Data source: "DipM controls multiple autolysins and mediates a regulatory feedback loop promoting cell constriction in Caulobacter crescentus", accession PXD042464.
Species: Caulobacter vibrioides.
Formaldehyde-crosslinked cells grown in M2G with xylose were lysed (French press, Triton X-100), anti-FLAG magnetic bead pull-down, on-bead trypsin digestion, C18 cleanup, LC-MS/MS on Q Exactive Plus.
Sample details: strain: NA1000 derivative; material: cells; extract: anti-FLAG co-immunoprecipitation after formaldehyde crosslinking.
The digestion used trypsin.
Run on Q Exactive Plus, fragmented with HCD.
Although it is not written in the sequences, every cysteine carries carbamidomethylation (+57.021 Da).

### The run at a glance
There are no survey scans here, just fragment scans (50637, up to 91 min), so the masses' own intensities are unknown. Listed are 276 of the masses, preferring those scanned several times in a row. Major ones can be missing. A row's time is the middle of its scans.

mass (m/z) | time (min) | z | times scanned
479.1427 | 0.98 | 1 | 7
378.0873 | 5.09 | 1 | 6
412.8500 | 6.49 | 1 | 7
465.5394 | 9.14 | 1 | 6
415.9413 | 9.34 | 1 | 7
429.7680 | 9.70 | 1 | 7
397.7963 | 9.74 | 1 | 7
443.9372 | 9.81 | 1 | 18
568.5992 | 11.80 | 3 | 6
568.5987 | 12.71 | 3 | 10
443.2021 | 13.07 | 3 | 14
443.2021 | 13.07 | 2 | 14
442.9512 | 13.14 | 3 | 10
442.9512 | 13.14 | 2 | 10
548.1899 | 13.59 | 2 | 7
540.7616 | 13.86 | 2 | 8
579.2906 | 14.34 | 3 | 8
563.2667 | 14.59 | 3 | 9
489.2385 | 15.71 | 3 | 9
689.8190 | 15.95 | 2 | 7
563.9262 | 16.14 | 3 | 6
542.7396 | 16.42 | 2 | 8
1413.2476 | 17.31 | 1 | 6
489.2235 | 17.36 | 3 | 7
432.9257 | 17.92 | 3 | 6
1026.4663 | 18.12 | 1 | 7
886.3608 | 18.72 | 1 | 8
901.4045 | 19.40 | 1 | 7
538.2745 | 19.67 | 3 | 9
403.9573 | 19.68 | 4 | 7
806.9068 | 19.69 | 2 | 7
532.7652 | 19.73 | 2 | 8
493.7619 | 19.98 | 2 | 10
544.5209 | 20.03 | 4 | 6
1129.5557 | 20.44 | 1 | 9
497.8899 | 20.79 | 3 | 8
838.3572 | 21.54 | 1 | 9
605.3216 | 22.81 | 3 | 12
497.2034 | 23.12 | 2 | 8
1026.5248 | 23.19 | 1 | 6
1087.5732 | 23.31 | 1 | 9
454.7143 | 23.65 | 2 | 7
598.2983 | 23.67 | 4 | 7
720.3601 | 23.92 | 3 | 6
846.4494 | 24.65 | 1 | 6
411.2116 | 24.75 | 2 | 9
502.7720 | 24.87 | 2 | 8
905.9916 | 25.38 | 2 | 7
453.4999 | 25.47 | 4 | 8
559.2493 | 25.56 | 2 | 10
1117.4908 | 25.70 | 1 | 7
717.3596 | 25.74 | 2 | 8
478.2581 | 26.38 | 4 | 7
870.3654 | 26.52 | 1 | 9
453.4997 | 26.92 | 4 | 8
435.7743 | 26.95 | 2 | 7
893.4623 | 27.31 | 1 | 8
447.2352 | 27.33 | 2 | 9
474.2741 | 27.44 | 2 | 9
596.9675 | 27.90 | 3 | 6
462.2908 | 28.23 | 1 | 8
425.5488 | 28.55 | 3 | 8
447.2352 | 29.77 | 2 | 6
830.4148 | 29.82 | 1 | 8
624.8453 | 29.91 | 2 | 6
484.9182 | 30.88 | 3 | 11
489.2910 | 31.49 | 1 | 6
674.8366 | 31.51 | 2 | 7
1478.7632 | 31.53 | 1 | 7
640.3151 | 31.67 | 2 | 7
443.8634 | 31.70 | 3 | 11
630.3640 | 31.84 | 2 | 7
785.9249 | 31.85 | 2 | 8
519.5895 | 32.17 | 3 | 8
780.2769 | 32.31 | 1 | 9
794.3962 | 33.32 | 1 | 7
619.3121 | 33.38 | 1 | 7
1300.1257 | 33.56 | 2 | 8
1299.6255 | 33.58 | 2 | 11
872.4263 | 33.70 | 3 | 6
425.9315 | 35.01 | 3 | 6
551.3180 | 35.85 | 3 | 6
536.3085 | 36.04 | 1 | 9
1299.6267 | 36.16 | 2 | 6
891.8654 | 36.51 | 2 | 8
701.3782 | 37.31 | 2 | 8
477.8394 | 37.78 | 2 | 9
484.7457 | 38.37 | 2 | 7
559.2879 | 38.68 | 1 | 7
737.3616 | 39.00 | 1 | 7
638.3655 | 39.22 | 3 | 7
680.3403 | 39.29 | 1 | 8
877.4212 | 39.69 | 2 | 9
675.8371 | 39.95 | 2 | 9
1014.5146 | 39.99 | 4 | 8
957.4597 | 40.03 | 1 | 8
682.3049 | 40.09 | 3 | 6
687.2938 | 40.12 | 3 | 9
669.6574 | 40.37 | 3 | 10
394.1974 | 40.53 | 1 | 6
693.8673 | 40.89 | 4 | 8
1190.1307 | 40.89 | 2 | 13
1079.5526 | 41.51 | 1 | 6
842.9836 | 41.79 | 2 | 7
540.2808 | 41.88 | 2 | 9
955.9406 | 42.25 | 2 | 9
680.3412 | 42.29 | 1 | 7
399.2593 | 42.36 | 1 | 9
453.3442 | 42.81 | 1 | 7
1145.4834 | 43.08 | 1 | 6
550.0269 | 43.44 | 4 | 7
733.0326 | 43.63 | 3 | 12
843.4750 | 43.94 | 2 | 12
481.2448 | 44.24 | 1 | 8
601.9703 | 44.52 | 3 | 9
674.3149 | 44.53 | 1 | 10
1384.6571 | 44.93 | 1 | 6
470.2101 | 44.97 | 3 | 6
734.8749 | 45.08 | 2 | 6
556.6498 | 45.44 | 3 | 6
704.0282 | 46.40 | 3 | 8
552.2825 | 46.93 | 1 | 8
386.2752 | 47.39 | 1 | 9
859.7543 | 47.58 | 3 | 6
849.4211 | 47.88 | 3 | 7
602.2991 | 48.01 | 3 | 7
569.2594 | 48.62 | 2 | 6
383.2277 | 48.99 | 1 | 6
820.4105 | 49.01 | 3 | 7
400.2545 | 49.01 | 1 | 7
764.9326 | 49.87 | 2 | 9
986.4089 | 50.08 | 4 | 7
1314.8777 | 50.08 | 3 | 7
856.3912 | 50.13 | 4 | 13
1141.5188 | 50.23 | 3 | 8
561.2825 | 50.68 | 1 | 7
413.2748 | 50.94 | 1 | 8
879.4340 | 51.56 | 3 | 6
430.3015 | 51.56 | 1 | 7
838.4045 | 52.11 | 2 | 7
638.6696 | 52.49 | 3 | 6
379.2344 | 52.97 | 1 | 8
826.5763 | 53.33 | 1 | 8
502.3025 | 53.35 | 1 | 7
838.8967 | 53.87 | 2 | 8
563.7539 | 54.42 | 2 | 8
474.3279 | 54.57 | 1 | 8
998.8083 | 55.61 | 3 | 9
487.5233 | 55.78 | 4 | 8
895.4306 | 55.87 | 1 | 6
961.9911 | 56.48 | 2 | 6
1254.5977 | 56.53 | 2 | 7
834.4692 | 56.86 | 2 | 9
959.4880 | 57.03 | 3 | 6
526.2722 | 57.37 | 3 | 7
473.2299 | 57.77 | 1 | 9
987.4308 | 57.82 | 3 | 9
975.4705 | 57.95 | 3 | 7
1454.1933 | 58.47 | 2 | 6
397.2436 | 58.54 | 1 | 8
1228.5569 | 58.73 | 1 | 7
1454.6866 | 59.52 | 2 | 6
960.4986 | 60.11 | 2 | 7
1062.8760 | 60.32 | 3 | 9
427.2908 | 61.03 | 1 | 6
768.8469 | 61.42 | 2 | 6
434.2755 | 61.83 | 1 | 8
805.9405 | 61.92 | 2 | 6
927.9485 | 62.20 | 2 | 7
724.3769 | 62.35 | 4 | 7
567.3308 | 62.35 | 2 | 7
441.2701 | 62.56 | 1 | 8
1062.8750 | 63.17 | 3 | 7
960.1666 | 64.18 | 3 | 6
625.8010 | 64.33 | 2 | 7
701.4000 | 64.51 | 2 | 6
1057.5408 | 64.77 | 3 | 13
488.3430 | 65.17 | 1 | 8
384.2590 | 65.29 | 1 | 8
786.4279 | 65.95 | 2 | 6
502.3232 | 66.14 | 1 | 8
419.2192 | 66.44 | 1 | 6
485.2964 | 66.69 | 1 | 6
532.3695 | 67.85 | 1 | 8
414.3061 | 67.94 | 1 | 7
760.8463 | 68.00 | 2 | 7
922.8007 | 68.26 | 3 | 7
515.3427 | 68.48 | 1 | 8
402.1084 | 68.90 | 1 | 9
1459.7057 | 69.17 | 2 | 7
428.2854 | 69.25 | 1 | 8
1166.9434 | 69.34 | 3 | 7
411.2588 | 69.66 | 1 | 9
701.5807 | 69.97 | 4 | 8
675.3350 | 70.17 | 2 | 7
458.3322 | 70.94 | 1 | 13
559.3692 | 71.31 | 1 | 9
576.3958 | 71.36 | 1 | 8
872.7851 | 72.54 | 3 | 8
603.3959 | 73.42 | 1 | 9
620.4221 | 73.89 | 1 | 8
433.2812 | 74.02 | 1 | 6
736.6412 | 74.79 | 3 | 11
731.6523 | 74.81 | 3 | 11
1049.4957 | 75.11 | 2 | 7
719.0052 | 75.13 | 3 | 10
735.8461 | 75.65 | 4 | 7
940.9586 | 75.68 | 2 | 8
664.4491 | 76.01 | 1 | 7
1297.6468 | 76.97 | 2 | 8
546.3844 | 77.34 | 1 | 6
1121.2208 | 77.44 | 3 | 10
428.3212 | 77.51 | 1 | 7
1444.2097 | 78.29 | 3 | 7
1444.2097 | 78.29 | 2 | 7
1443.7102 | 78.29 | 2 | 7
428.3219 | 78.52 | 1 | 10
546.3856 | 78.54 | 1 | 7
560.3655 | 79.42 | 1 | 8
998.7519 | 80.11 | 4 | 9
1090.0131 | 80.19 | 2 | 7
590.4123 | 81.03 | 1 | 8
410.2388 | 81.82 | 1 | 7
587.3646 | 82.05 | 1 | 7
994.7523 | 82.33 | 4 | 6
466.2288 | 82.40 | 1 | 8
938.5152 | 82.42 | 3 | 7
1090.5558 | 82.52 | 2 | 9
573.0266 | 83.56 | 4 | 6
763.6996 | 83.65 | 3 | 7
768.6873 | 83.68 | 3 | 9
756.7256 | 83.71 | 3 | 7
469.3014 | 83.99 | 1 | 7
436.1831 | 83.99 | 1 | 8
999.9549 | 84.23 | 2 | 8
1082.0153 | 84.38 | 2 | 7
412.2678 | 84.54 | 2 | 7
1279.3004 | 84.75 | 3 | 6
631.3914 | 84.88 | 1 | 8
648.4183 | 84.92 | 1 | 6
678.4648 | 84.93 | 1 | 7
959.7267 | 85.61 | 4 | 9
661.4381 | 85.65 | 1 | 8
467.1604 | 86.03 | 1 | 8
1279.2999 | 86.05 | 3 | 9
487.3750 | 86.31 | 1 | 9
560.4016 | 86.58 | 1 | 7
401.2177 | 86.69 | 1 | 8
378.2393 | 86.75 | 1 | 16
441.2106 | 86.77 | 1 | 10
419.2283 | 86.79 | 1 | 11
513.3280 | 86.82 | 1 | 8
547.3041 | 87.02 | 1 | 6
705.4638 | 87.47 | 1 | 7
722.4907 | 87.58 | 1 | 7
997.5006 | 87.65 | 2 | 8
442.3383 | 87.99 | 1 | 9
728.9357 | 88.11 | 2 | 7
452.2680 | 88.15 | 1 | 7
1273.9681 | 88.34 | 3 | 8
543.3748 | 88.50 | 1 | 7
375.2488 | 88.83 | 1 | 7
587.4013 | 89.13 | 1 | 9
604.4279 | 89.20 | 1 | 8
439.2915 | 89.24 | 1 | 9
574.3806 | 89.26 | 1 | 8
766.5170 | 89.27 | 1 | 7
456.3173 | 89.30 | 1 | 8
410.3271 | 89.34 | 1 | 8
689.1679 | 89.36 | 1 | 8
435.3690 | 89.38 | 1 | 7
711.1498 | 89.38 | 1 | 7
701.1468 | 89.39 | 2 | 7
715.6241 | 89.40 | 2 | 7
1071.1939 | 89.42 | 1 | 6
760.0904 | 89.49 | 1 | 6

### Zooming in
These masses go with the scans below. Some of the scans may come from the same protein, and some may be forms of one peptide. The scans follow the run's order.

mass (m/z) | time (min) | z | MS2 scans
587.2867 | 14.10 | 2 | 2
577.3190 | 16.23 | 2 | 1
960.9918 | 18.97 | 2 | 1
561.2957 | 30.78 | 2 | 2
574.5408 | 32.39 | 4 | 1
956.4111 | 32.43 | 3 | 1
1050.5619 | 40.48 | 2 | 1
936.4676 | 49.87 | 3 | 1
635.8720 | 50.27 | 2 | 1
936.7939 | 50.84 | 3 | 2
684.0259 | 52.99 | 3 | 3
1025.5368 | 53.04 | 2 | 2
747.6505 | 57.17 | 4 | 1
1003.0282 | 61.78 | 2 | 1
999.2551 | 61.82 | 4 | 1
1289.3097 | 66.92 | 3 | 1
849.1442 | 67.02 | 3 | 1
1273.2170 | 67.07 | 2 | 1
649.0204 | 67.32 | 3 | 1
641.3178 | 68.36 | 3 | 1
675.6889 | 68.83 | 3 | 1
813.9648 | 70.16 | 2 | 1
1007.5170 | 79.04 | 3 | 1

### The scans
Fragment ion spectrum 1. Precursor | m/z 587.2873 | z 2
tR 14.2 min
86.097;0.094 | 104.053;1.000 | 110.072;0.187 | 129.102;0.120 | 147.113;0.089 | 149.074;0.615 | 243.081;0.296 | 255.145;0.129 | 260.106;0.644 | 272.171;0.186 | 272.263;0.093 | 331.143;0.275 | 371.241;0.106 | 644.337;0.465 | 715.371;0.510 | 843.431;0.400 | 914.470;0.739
Candidate: MQAQASGEVPR, confident
Peak annotations:
mz,ion
104.05,immonium M
243.08,b2-NH3
255.15,y2-NH3
260.11,b2
272.17,y2
331.14,b3
371.24,y3
644.34,y6
715.37,y7
843.43,y8
914.47,y9

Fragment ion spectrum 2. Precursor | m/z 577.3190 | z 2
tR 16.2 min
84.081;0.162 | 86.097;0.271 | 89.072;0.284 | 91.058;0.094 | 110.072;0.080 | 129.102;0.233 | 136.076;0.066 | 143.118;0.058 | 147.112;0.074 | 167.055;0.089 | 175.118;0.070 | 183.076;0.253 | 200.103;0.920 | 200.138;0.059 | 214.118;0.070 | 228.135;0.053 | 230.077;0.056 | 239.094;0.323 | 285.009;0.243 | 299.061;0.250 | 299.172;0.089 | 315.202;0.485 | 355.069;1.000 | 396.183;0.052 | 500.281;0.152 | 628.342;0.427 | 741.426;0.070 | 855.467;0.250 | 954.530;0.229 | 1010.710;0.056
Candidate: AQVNIGAGQPAK, confident
Peak annotations:
mz,ion
84.08,immonium K-NH3
86.10,immonium L/I
129.10,y1-H2O
147.11,y1
183.08,b2-NH3
200.10,b2
200.14,y2-H2O
214.12,internal VN
228.14,internal QV
299.17,b3
315.20,y3
396.18,b4-NH3
500.28,y5
628.34,y7
741.43,y8
855.47,y9
954.53,y10

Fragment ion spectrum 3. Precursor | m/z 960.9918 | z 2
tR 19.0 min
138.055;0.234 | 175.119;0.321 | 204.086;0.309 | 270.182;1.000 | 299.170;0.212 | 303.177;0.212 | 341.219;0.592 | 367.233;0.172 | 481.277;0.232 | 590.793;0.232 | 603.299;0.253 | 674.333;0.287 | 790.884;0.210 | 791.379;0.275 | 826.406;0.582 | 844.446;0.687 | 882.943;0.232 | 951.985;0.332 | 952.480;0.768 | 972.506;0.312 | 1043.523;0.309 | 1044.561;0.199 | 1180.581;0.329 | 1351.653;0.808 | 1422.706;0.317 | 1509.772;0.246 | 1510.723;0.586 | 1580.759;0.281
Candidate: GVIAASAGNHAQGLAYHGAR, confident
Peak annotations:
mz,ion
175.12,y1
270.18,b3
299.17,internal QGL
303.18,y3
341.22,b4
481.28,b6-H2O
590.79,y11^2
603.30,y5
674.33,y6
790.88,y16^2
791.38,y16^2 M+1
826.41,y17^2
844.45,y8
882.94,y18^2
951.99,parent-H2O^2
952.48,parent-NH3^2
972.51,y9
1043.52,y10
1180.58,y11
1351.65,y13
1422.71,y14
1580.76,y16

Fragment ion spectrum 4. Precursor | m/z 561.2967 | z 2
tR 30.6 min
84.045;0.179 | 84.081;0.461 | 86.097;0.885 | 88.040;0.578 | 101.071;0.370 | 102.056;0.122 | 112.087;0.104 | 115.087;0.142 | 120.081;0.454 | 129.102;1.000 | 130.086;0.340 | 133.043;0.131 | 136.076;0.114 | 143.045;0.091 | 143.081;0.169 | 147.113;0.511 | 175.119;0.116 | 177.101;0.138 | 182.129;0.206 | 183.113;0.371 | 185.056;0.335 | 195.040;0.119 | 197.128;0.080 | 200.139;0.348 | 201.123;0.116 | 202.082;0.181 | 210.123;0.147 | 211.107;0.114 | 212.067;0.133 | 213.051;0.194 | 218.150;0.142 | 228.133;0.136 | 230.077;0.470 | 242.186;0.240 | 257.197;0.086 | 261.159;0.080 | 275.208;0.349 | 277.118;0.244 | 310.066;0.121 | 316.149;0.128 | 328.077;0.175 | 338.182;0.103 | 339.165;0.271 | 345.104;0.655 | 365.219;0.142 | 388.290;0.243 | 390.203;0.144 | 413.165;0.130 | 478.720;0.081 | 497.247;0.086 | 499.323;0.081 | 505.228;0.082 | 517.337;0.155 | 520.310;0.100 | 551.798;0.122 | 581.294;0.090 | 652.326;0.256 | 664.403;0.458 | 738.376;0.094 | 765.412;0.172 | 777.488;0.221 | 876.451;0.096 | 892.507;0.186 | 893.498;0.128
Candidate: DNDLFELKK, confident
Peak annotations:
mz,ion
84.05,immonium E-H2O
84.08,immonium K-NH3
86.10,immonium L/I
88.04,a1
102.06,immonium E
120.08,immonium F
129.10,y1-H2O
130.09,y1-NH3
147.11,y1
202.08,a2
212.07,b2-H2O
213.05,b2-NH3
230.08,b2
242.19,internal LK
257.20,y2-H2O
261.16,internal LF
275.21,y2
277.12,internal FE
328.08,b3-NH3
345.10,b3
388.29,y3
390.20,internal LFE
499.32,y4-H2O
505.23,internal DLFE
517.34,y4
664.40,y5
777.49,y6
892.51,y7
Probable second peptide in the scan: QVQIATDFAK (2+), giving y2 218.15, b2 228.13, y3 365.22, y5 581.29, y6 652.33, y7 765.41

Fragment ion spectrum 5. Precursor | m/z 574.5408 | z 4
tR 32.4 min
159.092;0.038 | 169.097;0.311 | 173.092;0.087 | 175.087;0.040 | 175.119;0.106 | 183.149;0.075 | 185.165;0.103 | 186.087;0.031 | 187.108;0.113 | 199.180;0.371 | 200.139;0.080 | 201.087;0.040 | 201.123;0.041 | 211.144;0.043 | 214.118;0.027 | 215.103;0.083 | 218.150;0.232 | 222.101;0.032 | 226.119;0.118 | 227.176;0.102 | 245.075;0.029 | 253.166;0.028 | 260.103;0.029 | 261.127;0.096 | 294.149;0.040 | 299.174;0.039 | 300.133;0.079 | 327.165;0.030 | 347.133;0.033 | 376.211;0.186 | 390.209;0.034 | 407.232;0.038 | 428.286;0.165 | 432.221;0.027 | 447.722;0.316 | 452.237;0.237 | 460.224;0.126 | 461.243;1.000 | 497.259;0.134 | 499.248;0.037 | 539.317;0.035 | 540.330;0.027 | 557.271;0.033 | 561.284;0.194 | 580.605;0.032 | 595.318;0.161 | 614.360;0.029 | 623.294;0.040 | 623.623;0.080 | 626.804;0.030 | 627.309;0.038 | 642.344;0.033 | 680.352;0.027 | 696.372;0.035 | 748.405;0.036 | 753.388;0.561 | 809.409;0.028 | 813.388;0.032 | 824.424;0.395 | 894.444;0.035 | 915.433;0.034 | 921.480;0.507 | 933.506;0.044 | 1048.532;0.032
Candidate: LRWWHDVQMKDEDQPIAK, confident
Peak annotations:
mz,ion
159.09,immonium W
200.14,y2-H2O
201.12,y2-NH3
218.15,y2
253.17,b2-NH3
390.21,b5^2
428.29,y4
447.72,b6^2
497.26,b7^2
499.25,b11^3
539.32,y5-NH3
561.28,b8^2
580.61,b13^3
614.36,a4
623.29,b14^3
623.62,b14^3 M+1
626.80,b9^2
627.31,b9^2 M+1
642.34,b4
894.44,b6
915.43,y8

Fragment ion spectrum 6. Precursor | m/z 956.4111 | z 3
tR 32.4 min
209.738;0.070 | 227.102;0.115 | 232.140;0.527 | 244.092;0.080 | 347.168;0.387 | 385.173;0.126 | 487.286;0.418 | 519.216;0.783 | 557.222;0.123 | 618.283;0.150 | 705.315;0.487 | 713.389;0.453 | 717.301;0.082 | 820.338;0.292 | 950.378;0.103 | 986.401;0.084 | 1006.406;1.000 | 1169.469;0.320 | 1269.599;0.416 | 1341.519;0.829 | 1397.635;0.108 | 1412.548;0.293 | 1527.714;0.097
Candidate: KSISAPEPTGEGDWAGDYGEDSVGDDGR, confident
Peak annotations:
mz,ion
227.10,internal PE
232.14,y2
244.09,internal GEG
347.17,y3
385.17,internal SAPE
487.29,b5
519.22,y5
557.22,internal PTGEGD
618.28,y6
705.32,y7
713.39,b7
820.34,y8
1006.41,y10
1169.47,y11
1269.60,b13
1341.52,y13
1412.55,y14

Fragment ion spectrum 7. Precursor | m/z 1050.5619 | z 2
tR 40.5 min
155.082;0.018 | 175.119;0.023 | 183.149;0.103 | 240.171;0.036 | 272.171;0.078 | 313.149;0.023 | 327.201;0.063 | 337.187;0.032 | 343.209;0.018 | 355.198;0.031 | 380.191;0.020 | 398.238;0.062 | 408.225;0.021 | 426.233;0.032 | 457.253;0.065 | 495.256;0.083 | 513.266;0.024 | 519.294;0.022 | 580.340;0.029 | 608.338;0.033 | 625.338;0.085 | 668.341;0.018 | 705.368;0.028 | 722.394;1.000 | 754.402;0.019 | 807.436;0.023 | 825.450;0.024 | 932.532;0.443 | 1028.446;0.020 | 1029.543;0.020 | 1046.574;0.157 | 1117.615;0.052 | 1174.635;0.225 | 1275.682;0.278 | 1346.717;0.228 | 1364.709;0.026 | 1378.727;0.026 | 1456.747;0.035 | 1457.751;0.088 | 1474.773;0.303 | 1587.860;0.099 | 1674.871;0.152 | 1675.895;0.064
Candidate: ASGPISIQATGANPLPPAGGAPR, confident
Peak annotations:
mz,ion
155.08,internal GP
175.12,y1
272.17,y2
313.15,b4
343.21,y3
355.20,internal SGPI
380.19,internal PPAGG
398.24,a5
408.23,b5-H2O
426.23,b5
457.25,y5
495.26,b6-H2O
513.27,b6
608.34,b7-H2O
625.34,y7
705.37,y8-NH3
722.39,y8
754.40,b8
807.44,b9-H2O
825.45,b9
932.53,y10
1029.54,y11-NH3
1046.57,y11
1117.62,y12
1174.64,y13
1275.68,y14
1346.72,y15
1378.73,b15
1456.75,y16-H2O
1474.77,y16
1587.86,y17
1674.87,y18

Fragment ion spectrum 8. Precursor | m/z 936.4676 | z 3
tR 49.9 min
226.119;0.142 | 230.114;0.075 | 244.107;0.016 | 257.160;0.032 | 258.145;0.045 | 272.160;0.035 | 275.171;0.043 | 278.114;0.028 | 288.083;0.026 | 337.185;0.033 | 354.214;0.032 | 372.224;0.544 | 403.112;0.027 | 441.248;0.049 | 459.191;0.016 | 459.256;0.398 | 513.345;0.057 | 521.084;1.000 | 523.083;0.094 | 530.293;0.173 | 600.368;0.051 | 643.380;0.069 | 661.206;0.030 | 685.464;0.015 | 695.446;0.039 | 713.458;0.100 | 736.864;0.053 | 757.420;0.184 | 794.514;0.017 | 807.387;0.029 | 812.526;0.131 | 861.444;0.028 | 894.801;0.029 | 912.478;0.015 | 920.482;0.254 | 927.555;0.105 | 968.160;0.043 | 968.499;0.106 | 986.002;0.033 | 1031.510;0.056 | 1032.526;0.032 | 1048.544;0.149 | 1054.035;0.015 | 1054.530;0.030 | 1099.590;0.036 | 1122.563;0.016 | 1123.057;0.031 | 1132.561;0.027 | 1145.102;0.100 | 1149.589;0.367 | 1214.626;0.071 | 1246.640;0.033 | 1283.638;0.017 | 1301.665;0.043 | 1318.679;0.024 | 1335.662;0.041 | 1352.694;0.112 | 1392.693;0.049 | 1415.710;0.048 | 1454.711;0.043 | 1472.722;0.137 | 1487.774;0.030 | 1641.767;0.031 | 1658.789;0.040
Candidate: KLGTLSIVDGDDSNGWTQYNLASPQK, confident
Peak annotations:
mz,ion
226.12,internal PQ
230.11,internal TQ
244.11,internal GW
257.16,y2-H2O
258.15,y2-NH3
272.16,internal LGT
275.17,y2
278.11,internal YN
288.08,internal DGD
354.21,y3-H2O
372.22,y3
403.11,internal DGDD
441.25,y4-H2O
459.26,y4
513.35,b5
530.29,y5
600.37,b6
643.38,y6
685.46,a7
695.45,b7-H2O
713.46,b7
736.86,b15^2
757.42,y7
794.51,b8-H2O
812.53,b8
920.48,y8
927.56,b9
1031.51,y9-NH3
1048.54,y9
1099.59,b11
1132.56,y10-NH3
1149.59,y10
1214.63,b12
1283.64,b13-H2O
1301.67,b13
1335.66,y11
1392.69,y12
1415.71,b14
1454.71,b15-H2O
1472.72,b15
1641.77,b16-NH3
1658.79,b16

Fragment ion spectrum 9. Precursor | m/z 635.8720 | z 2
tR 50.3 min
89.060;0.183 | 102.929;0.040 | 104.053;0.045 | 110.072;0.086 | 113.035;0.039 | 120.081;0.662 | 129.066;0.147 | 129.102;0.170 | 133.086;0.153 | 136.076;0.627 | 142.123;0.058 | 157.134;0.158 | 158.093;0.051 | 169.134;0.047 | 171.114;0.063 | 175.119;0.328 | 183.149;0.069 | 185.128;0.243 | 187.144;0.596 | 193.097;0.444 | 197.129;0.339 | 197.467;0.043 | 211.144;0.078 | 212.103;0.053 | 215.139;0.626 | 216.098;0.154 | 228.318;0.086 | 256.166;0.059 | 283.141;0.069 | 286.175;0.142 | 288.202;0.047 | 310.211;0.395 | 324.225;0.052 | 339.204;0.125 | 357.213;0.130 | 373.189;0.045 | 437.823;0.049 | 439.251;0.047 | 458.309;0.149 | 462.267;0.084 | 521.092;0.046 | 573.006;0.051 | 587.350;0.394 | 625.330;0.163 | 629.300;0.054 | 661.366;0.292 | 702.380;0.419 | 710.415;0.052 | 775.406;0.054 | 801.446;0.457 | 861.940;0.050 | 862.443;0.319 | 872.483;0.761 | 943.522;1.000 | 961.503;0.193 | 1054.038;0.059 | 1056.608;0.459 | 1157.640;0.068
Candidate: ITIAAVDEGILR, confident
Peak annotations:
mz,ion
157.13,internal IA-CO
158.09,y1-NH3
171.11,internal AV
175.12,y1
185.13,internal IA
187.14,a2
197.13,b2-H2O
215.14,b2
256.17,internal IAA
286.18,internal TIA
288.20,y2
310.21,b3-H2O
357.21,internal TIAA
458.31,y4
587.35,y5
702.38,y6
801.45,y7
872.48,y8
943.52,y9
1056.61,y10
1157.64,y11

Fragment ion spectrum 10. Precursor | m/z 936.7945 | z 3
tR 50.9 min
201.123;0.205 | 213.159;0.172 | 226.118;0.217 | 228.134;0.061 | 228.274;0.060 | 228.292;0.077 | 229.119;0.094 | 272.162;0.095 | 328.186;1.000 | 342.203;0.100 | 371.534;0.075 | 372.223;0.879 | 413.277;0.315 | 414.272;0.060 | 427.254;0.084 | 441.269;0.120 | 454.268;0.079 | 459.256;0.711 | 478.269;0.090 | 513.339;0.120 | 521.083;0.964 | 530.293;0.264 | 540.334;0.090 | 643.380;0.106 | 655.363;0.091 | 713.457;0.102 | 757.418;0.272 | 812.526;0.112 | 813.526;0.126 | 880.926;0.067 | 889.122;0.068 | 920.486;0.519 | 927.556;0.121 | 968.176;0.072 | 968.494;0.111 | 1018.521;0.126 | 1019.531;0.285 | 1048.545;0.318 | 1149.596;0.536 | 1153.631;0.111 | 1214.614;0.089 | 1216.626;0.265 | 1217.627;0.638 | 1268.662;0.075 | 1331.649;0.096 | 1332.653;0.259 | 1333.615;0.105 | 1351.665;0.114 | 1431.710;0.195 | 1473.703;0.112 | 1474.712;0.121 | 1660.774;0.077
Relative to scan 8, this peptide measures about 0.98 Da heavier. The peaks in common include that scan's y3, y4, y5, y6, y7, y8, y9 and y10. Moved by the same mass: scan 8's b15 to 1473.70.
Candidate: KLGTLSIVDGDDSN[+0.9840]GWTQYNLASPQK, fairly confident
Peak annotations:
mz,ion
272.16,internal LGT
328.19,internal IVD
372.22,y3
413.28,internal LSIV
459.26,y4
513.34,b5
530.29,y5
643.38,y6
713.46,b7
757.42,y7
812.53,b8
880.93,b17^2
920.49,y8
927.56,b9
1048.55,y9
1149.60,y10
1214.61,b12
1331.65,b25^2
1473.70,b15
1474.71,b15 M+1

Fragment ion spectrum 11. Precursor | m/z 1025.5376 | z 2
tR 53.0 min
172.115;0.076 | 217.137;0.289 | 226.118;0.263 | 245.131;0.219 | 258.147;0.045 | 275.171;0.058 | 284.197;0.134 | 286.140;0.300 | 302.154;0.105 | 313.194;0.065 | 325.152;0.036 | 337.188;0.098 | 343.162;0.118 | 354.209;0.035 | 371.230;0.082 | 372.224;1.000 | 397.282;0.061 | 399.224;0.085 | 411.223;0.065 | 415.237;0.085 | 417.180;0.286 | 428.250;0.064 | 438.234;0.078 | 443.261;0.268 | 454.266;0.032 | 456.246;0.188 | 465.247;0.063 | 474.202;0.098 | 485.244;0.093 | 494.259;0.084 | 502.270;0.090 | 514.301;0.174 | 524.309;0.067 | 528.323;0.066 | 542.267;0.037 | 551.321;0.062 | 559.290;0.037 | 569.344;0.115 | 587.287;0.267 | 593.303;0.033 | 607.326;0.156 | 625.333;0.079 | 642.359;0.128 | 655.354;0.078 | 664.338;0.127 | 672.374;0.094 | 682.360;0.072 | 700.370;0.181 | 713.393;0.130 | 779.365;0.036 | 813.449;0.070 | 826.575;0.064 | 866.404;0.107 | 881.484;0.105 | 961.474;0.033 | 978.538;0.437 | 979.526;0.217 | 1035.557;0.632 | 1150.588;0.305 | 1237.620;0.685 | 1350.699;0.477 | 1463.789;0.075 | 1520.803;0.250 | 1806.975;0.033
Candidate: MIGDLGLLSDGPPAAQAAPQK, confident
Peak annotations:
mz,ion
217.14,a2
226.12,internal PQ
245.13,b2
258.15,y2-NH3
275.17,y2
284.20,internal LGL
286.14,internal IGD
302.15,b3
337.19,internal PPAA
343.16,internal GDLG
371.23,internal GLLS
372.22,y3
397.28,internal LGLL
399.22,internal IGDL
417.18,b4
443.26,y4
465.25,internal PPAAQ
514.30,y5
559.29,a6
587.29,b6
625.33,y6-NH3
642.36,y6
672.37,a7
682.36,b7-H2O
700.37,b7
713.39,y7
813.45,b8
881.48,y9
978.54,y10
1035.56,y11
1150.59,y12
1237.62,y13
1350.70,y14
1463.79,y15
1520.80,y16

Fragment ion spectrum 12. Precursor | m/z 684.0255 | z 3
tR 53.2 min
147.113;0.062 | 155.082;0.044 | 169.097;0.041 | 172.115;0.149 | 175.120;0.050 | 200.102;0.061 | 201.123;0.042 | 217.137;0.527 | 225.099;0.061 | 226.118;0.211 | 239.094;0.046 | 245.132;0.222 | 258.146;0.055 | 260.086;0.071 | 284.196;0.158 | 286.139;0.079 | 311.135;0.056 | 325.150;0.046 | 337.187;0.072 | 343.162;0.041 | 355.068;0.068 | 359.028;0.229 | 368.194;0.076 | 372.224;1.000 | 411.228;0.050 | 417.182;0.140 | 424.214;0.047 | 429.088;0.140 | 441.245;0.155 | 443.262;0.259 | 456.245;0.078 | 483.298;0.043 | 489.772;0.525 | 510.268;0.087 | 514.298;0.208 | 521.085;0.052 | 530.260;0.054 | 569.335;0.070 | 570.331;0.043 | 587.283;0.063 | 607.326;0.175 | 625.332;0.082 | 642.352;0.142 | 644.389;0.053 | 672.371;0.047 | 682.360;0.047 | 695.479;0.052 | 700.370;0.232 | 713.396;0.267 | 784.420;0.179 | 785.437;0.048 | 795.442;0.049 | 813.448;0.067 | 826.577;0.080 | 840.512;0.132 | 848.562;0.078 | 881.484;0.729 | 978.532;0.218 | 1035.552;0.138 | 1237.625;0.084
The same neutral mass as scan 11, at another charge and at about the same time. The peaks in common include scan 11's y4, y5, y6, y7, y9, y10, y11 and y13.
Candidate: MIGDLGLLSDGPPAAQAAPQK, confident
Peak annotations:
mz,ion
147.11,y1
155.08,internal GP
169.10,internal PA
200.10,internal AQ
201.12,internal LS
217.14,a2
226.12,internal PQ
245.13,b2
258.15,y2-NH3
260.09,internal SDG
284.20,internal LGL
286.14,internal IGD
337.19,internal PPAA
343.16,internal GDLG
368.19,internal PAAQ
372.22,y3
417.18,b4
441.25,y9^2
443.26,y4
489.77,y10^2
510.27,internal PAAQAA
514.30,y5
530.26,b5
587.28,b6
625.33,y6-NH3
642.35,y6
672.37,a7
682.36,b7-H2O
700.37,b7
713.40,y7
784.42,y8
795.44,b8-H2O
813.45,b8
881.48,y9
978.53,y10
1035.55,y11
1237.63,y13

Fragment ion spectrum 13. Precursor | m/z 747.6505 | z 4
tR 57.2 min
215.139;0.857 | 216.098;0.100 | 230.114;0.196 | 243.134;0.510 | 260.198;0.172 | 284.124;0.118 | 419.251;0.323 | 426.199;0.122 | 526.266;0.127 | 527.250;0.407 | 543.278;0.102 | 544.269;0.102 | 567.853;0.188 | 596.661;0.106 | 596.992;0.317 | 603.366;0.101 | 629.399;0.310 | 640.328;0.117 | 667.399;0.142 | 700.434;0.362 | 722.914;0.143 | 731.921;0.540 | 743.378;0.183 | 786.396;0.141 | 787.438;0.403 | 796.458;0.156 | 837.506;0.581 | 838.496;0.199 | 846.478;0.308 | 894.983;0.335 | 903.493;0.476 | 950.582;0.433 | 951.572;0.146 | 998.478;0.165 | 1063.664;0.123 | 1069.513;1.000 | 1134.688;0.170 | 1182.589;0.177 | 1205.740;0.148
Candidate: LENSVKDPDALNTQEQAALLHAANALIK, confident
Peak annotations:
mz,ion
215.14,a2
216.10,internal NT
230.11,internal TQ
243.13,b2
260.20,y2
284.12,internal PDA
419.25,y8^2
426.20,b4-H2O
543.28,b5
567.85,y11^2
603.37,y12^2
629.40,y6
667.40,y13^2
700.43,y7
722.91,y14-H2O^2
731.92,y14^2
786.40,b7
787.44,y15-NH3^2
837.51,y8
846.48,y16^2
894.98,y17-NH3^2
903.49,y17^2
950.58,y9
998.48,b9
1063.66,y10
1069.51,b10
1134.69,y11
1182.59,b11
1205.74,y12

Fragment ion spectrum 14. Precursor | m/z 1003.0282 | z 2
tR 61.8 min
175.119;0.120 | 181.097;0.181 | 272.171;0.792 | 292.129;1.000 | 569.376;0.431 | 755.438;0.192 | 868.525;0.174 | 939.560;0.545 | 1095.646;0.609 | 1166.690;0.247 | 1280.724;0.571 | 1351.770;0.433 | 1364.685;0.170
Candidate: YQFSQANAGVALADIALPR, confident
Peak annotations:
mz,ion
175.12,y1
272.17,y2
292.13,b2
569.38,y5
755.44,y7
868.53,y8
939.56,y9
1095.65,y11
1166.69,y12
1280.72,y13
1351.77,y14

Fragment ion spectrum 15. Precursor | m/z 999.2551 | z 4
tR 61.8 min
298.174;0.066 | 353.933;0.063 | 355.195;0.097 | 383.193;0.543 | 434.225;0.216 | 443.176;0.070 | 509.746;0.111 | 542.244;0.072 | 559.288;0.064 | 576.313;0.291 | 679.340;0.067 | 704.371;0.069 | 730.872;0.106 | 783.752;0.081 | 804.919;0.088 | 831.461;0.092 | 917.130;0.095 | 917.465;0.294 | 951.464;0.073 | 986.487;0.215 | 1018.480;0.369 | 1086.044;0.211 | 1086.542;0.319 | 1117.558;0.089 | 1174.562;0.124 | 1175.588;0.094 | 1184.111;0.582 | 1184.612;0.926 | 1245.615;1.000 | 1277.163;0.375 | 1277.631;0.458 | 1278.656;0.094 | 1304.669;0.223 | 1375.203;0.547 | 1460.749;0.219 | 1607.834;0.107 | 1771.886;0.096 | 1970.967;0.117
Candidate: KATFQPTDEVGAPVGEPVTVAEYFGVSEEKLNGLSAEK, fairly confident
Peak annotations:
mz,ion
298.17,internal PVT
383.19,internal PVGE
434.23,y4
443.18,internal PTDE
509.75,b9^2
542.24,internal PTDEV
559.29,b10^2
576.31,b5
730.87,y14^2
831.46,y8
917.13,y26^3
917.47,y26^3 M+1
1018.48,b9
1086.04,y20^2
1086.54,y20^2 M+1
1117.56,b10
1174.56,b11
1175.59,y22-NH3^2
1184.11,y22^2
1184.61,y22^2 M+1
1245.62,b12
1277.16,y24^2
1304.67,y12
1375.20,y26^2
1460.75,y14
1607.83,y15
1771.89,b34-H2O^2
1970.97,y18

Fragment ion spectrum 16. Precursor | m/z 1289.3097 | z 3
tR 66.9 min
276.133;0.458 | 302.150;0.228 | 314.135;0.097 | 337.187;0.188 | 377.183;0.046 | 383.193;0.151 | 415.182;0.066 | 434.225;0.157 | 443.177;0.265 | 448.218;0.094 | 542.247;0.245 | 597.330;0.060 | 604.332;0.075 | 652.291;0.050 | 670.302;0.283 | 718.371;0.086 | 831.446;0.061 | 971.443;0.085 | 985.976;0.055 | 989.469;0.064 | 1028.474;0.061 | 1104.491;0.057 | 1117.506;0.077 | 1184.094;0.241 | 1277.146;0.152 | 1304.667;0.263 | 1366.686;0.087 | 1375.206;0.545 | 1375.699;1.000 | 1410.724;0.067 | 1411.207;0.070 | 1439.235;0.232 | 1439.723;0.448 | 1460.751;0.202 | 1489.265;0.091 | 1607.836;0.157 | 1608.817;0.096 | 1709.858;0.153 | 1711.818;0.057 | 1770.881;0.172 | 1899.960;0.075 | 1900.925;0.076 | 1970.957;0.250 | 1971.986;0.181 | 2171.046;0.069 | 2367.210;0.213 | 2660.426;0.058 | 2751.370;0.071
Against scan 15, the neutral mass is about 128.08 Da lighter. The peaks in common include scan 15's y8, y12, y14, y15, y18, y22^2, y24^2 and y26^2. Moved by the same mass: scan 15's b5 to 448.22 (b4 here), b10 to 989.47 (b9 here), b12 to 1117.51 (b11 here).
Candidate: ATFQPTDEVGAPVGEPVTVAEYFGVSEEKLNGLSAEK, fairly confident
Peak annotations:
mz,ion
276.13,internal FQ
302.15,b3-H2O
314.14,internal PTD
377.18,internal TFQ
383.19,internal PVGE
434.23,y4
443.18,internal PTDE
448.22,b4
542.25,internal PTDEV
604.33,y6
718.37,y7
831.45,y8
971.44,b9-H2O
985.98,y18^2
989.47,b9
1028.47,b10-H2O
1117.51,b11
1184.09,y22^2
1277.15,y24^2
1304.67,y12
1366.69,y26-NH3^2
1375.21,y26^2
1375.70,y26^2 M+1
1410.72,y27^2
1439.24,y28^2
1460.75,y14
1607.84,y15
1709.86,y33^2
1770.88,y16
1899.96,y17
1970.96,y18
2171.05,y20
2367.21,y22

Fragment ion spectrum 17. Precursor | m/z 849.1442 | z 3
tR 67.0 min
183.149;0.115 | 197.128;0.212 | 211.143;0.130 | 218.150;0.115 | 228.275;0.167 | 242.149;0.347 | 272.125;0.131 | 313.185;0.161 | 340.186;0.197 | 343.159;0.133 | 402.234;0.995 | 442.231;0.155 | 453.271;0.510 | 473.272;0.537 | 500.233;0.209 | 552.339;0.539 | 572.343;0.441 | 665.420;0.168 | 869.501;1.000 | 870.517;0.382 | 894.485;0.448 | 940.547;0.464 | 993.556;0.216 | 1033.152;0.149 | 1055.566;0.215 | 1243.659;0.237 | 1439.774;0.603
Candidate: AVAAEPIEIVLPVSTDAPTVVAPSAK, confident
Peak annotations:
mz,ion
183.15,internal PI-CO
197.13,internal PV
211.14,internal PI
218.15,y2
242.15,b3
272.13,internal AAE
313.19,b4
340.19,internal EPI
402.23,y4
442.23,b5
453.27,internal PIEI
473.27,y5
500.23,internal PVSTD
552.34,internal PIEIV
572.34,y6
665.42,internal PIEIVL
869.50,y9
894.49,b9
940.55,y10
993.56,b10
1055.57,y11
1243.66,y13
1439.77,y15

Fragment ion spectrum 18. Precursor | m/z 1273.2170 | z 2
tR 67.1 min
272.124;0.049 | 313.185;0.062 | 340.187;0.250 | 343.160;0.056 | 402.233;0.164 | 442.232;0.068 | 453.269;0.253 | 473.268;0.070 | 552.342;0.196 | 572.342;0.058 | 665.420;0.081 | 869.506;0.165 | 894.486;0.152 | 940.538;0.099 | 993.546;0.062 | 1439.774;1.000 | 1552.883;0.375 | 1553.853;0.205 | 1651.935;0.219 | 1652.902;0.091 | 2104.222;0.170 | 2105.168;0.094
The same neutral mass as scan 17, at another charge and at about the same time. Recurring here: that scan's b9, b10, y4, y5, y6, y9, y10 and y15.
Candidate: AVAAEPIEIVLPVSTDAPTVVAPSAK, fairly confident
Peak annotations:
mz,ion
272.12,internal AAE
313.19,b4
340.19,internal EPI
402.23,y4
442.23,b5
453.27,internal PIEI
473.27,y5
552.34,internal PIEIV
572.34,y6
665.42,internal PIEIVL
869.51,y9
894.49,b9
940.54,y10
993.55,b10
1439.77,y15
1552.88,y16
1651.94,y17
2104.22,y21

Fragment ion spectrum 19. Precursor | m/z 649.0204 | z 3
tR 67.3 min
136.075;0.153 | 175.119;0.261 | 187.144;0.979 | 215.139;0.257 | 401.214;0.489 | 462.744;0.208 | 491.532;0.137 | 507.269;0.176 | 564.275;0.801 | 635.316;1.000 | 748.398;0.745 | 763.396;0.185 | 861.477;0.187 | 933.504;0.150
Candidate: TIAEGAGAASLAALLAYPER, fairly confident
Peak annotations:
mz,ion
136.08,immonium Y
175.12,y1
187.14,a2
215.14,b2
401.21,y3
564.28,y4
635.32,y5
748.40,y6
861.48,y7

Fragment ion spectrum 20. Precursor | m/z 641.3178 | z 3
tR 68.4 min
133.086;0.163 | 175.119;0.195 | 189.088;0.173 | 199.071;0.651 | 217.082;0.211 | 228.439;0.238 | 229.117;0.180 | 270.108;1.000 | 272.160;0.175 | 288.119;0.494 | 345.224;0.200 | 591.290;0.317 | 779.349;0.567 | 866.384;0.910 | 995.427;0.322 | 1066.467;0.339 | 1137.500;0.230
Candidate: DTAVLTALAAESGMMDVAR, confident
Peak annotations:
mz,ion
175.12,y1
189.09,a2
199.07,b2-H2O
217.08,b2
270.11,b3-H2O
272.16,internal TAV
288.12,b3
345.22,y3
591.29,y5
779.35,y7
866.38,y8
995.43,y9
1066.47,y10
1137.50,y11

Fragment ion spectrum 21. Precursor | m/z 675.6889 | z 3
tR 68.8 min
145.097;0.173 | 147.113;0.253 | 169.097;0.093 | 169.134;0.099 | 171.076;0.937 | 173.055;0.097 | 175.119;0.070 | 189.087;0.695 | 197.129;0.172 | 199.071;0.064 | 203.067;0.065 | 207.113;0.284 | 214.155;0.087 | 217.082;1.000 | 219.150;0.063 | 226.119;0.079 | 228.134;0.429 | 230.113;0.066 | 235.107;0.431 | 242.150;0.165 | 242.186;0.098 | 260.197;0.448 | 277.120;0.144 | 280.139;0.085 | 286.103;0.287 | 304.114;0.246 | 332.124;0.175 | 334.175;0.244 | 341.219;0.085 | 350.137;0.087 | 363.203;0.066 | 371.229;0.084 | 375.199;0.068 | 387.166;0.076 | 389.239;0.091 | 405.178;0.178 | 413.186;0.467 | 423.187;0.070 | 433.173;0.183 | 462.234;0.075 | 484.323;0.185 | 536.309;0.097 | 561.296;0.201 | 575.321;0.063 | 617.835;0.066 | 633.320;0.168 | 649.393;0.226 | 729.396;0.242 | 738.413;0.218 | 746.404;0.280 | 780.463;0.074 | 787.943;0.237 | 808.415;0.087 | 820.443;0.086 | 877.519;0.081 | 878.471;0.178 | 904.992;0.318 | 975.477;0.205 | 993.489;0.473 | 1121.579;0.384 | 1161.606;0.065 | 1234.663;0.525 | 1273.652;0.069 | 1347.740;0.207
Candidate: TDSFVQILKDNDLFELK, confident
Peak annotations:
mz,ion
147.11,y1
189.09,a2
199.07,b2-H2O
203.07,internal DS
207.11,internal SF-CO
214.16,internal QI-CO
217.08,b2
228.13,internal VQ
235.11,internal SF
242.15,internal QI
242.19,y2-H2O
260.20,y2
277.12,internal FE
286.10,b3-H2O
304.11,b3
332.12,internal DSF-H2O
334.18,internal SFV
341.22,internal VQI
350.14,internal DSF
371.23,y3-H2O
389.24,y3
433.17,b4-H2O
462.23,internal SFVQ
536.31,y4
561.30,y9^2
617.84,y10^2
649.39,y5
729.40,y12-H2O^2
738.41,y12^2
746.40,y6-H2O
787.94,y13^2
878.47,y7
904.99,y15^2
975.48,y8-H2O
993.49,y8
1121.58,y9
1234.66,y10
1347.74,y11

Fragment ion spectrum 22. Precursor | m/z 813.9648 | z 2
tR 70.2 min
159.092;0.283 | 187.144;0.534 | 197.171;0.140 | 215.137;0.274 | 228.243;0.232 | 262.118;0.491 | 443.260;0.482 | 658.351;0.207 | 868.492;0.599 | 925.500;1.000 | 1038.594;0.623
Candidate: TIFNLLGPLTNPAGAK, fairly confident
Peak annotations:
mz,ion
187.14,a2
215.14,b2
262.12,internal FN
443.26,y5
658.35,y7
868.49,y9
925.50,y10
1038.59,y11

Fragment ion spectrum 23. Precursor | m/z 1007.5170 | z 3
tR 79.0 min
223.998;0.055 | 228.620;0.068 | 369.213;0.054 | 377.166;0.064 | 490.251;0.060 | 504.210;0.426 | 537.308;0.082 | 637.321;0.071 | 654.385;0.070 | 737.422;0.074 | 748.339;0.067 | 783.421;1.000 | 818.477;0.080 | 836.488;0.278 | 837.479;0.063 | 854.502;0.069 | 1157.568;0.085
Candidate: SPIASVVTVPAGYDMIYVSGMVPPVIDDK, fairly confident
Peak annotations:
mz,ion
369.21,b4
377.17,y3
490.25,y4
504.21,internal PAGYD
537.31,b6-H2O
637.32,internal PPVIDD
654.39,b7
737.42,b8-H2O
783.42,y7
836.49,b9-H2O
854.50,b9
1157.57,y11

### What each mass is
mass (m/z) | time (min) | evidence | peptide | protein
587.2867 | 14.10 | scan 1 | MQAQASGEVPR | Curli production assembly/transport component csgg (A0A0H3CBG3)
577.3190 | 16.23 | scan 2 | AQVNIGAGQPAK | Alpha2 macroglobulin domain-containing extracellular protein (A0A0H3CDR9)
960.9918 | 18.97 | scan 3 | GVIAASAGNHAQGLAYHGAR | L-threonine dehydratase catabolic TdcB (A0A0H3CE74)
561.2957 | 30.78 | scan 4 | DNDLFELKK | SapC surface layer protein (A0A0H3C4Q7)
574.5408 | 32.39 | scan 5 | LRWWHDVQMKDEDQPIAK | Alpha2 macroglobulin domain-containing extracellular protein (A0A0H3CDR9)
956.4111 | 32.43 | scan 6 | KSISAPEPTGEGDWAGDYGEDSVGDDGR | Alpha2 macroglobulin domain-containing extracellular protein (A0A0H3CDR9)
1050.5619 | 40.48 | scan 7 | ASGPISIQATGANPLPPAGGAPR | Alpha2 macroglobulin domain-containing extracellular protein (A0A0H3CDR9)
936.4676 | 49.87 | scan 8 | KLGTLSIVDGDDSNGWTQYNLASPQK | Curli production assembly/transport component csgg (A0A0H3CBG3)
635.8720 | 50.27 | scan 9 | ITIAAVDEGILR | Alpha2 macroglobulin domain-containing extracellular protein (A0A0H3CDR9)
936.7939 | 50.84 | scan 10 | KLGTLSIVDGDDSN[+0.9840]GWTQYNLASPQK | Curli production assembly/transport component csgg (A0A0H3CBG3)
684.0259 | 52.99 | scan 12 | MIGDLGLLSDGPPAAQAAPQK | Curli production assembly/transport component csgg (A0A0H3CBG3)
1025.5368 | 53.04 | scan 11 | MIGDLGLLSDGPPAAQAAPQK | Curli production assembly/transport component csgg (A0A0H3CBG3)
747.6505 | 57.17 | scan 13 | LENSVKDPDALNTQEQAALLHAANALIK | Alpha2 macroglobulin domain-containing extracellular protein (A0A0H3CDR9)
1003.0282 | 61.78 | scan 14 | YQFSQANAGVALADIALPR | Alpha2 macroglobulin domain-containing extracellular protein (A0A0H3CDR9)
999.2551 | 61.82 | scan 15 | KATFQPTDEVGAPVGEPVTVAEYFGVSEEKLNGLSAEK | SapC surface layer protein (A0A0H3C4Q7)
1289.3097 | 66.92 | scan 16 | ATFQPTDEVGAPVGEPVTVAEYFGVSEEKLNGLSAEK | SapC surface layer protein (A0A0H3C4Q7)
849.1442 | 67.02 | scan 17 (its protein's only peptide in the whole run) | AVAAEPIEIVLPVSTDAPTVVAPSAK | dnaA (rests on one peptide)
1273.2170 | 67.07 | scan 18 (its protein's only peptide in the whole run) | AVAAEPIEIVLPVSTDAPTVVAPSAK | dnaA (rests on one peptide)
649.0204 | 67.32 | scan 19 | TIAEGAGAASLAALLAYPER | L-threonine dehydratase catabolic TdcB (A0A0H3CE74)
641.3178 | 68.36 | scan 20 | DTAVLTALAAESGMMDVAR | Alpha2 macroglobulin domain-containing extracellular protein (A0A0H3CDR9)
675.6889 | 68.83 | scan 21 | TDSFVQILKDNDLFELK | SapC surface layer protein (A0A0H3C4Q7)
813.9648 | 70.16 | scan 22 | TIFNLLGPLTNPAGAK | trpD
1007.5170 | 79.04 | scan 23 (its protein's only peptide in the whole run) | SPIASVVTVPAGYDMIYVSGMVPPVIDDK | Endoribonuclease L-PSP (A0A0H3C8R2) (rests on one peptide)

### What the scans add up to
- Scans 1, 8, 10, 11 and 12: 3 peptides of Curli production assembly/transport component csgg (CCNA_02207, A0A0H3CBG3). These scans cover residues 34-44, 48-73 and 234-254 of its 316 residues.
- Scans 2, 5, 6, 7, 9, 13, 14 and 20: 8 peptides of Alpha2 macroglobulin domain-containing extracellular protein (CCNA_03686, A0A0H3CDR9). These scans cover residues 244-271, 501-519, 752-763, 938-949, 1371-1388, 1430-1448 and 1454-1504 of its 1686 residues.
- Scans 3 and 19: 2 peptides of L-threonine dehydratase catabolic TdcB (CCNA_03750, A0A0H3CE74). These scans cover residues 71-90 and 271-290 of its 400 residues.
- Scans 4, 15, 16 and 21: 4 peptides of SapC surface layer protein (CCNA_00215, A0A0H3C4Q7). These scans cover residues 167-221 of its 262 residues.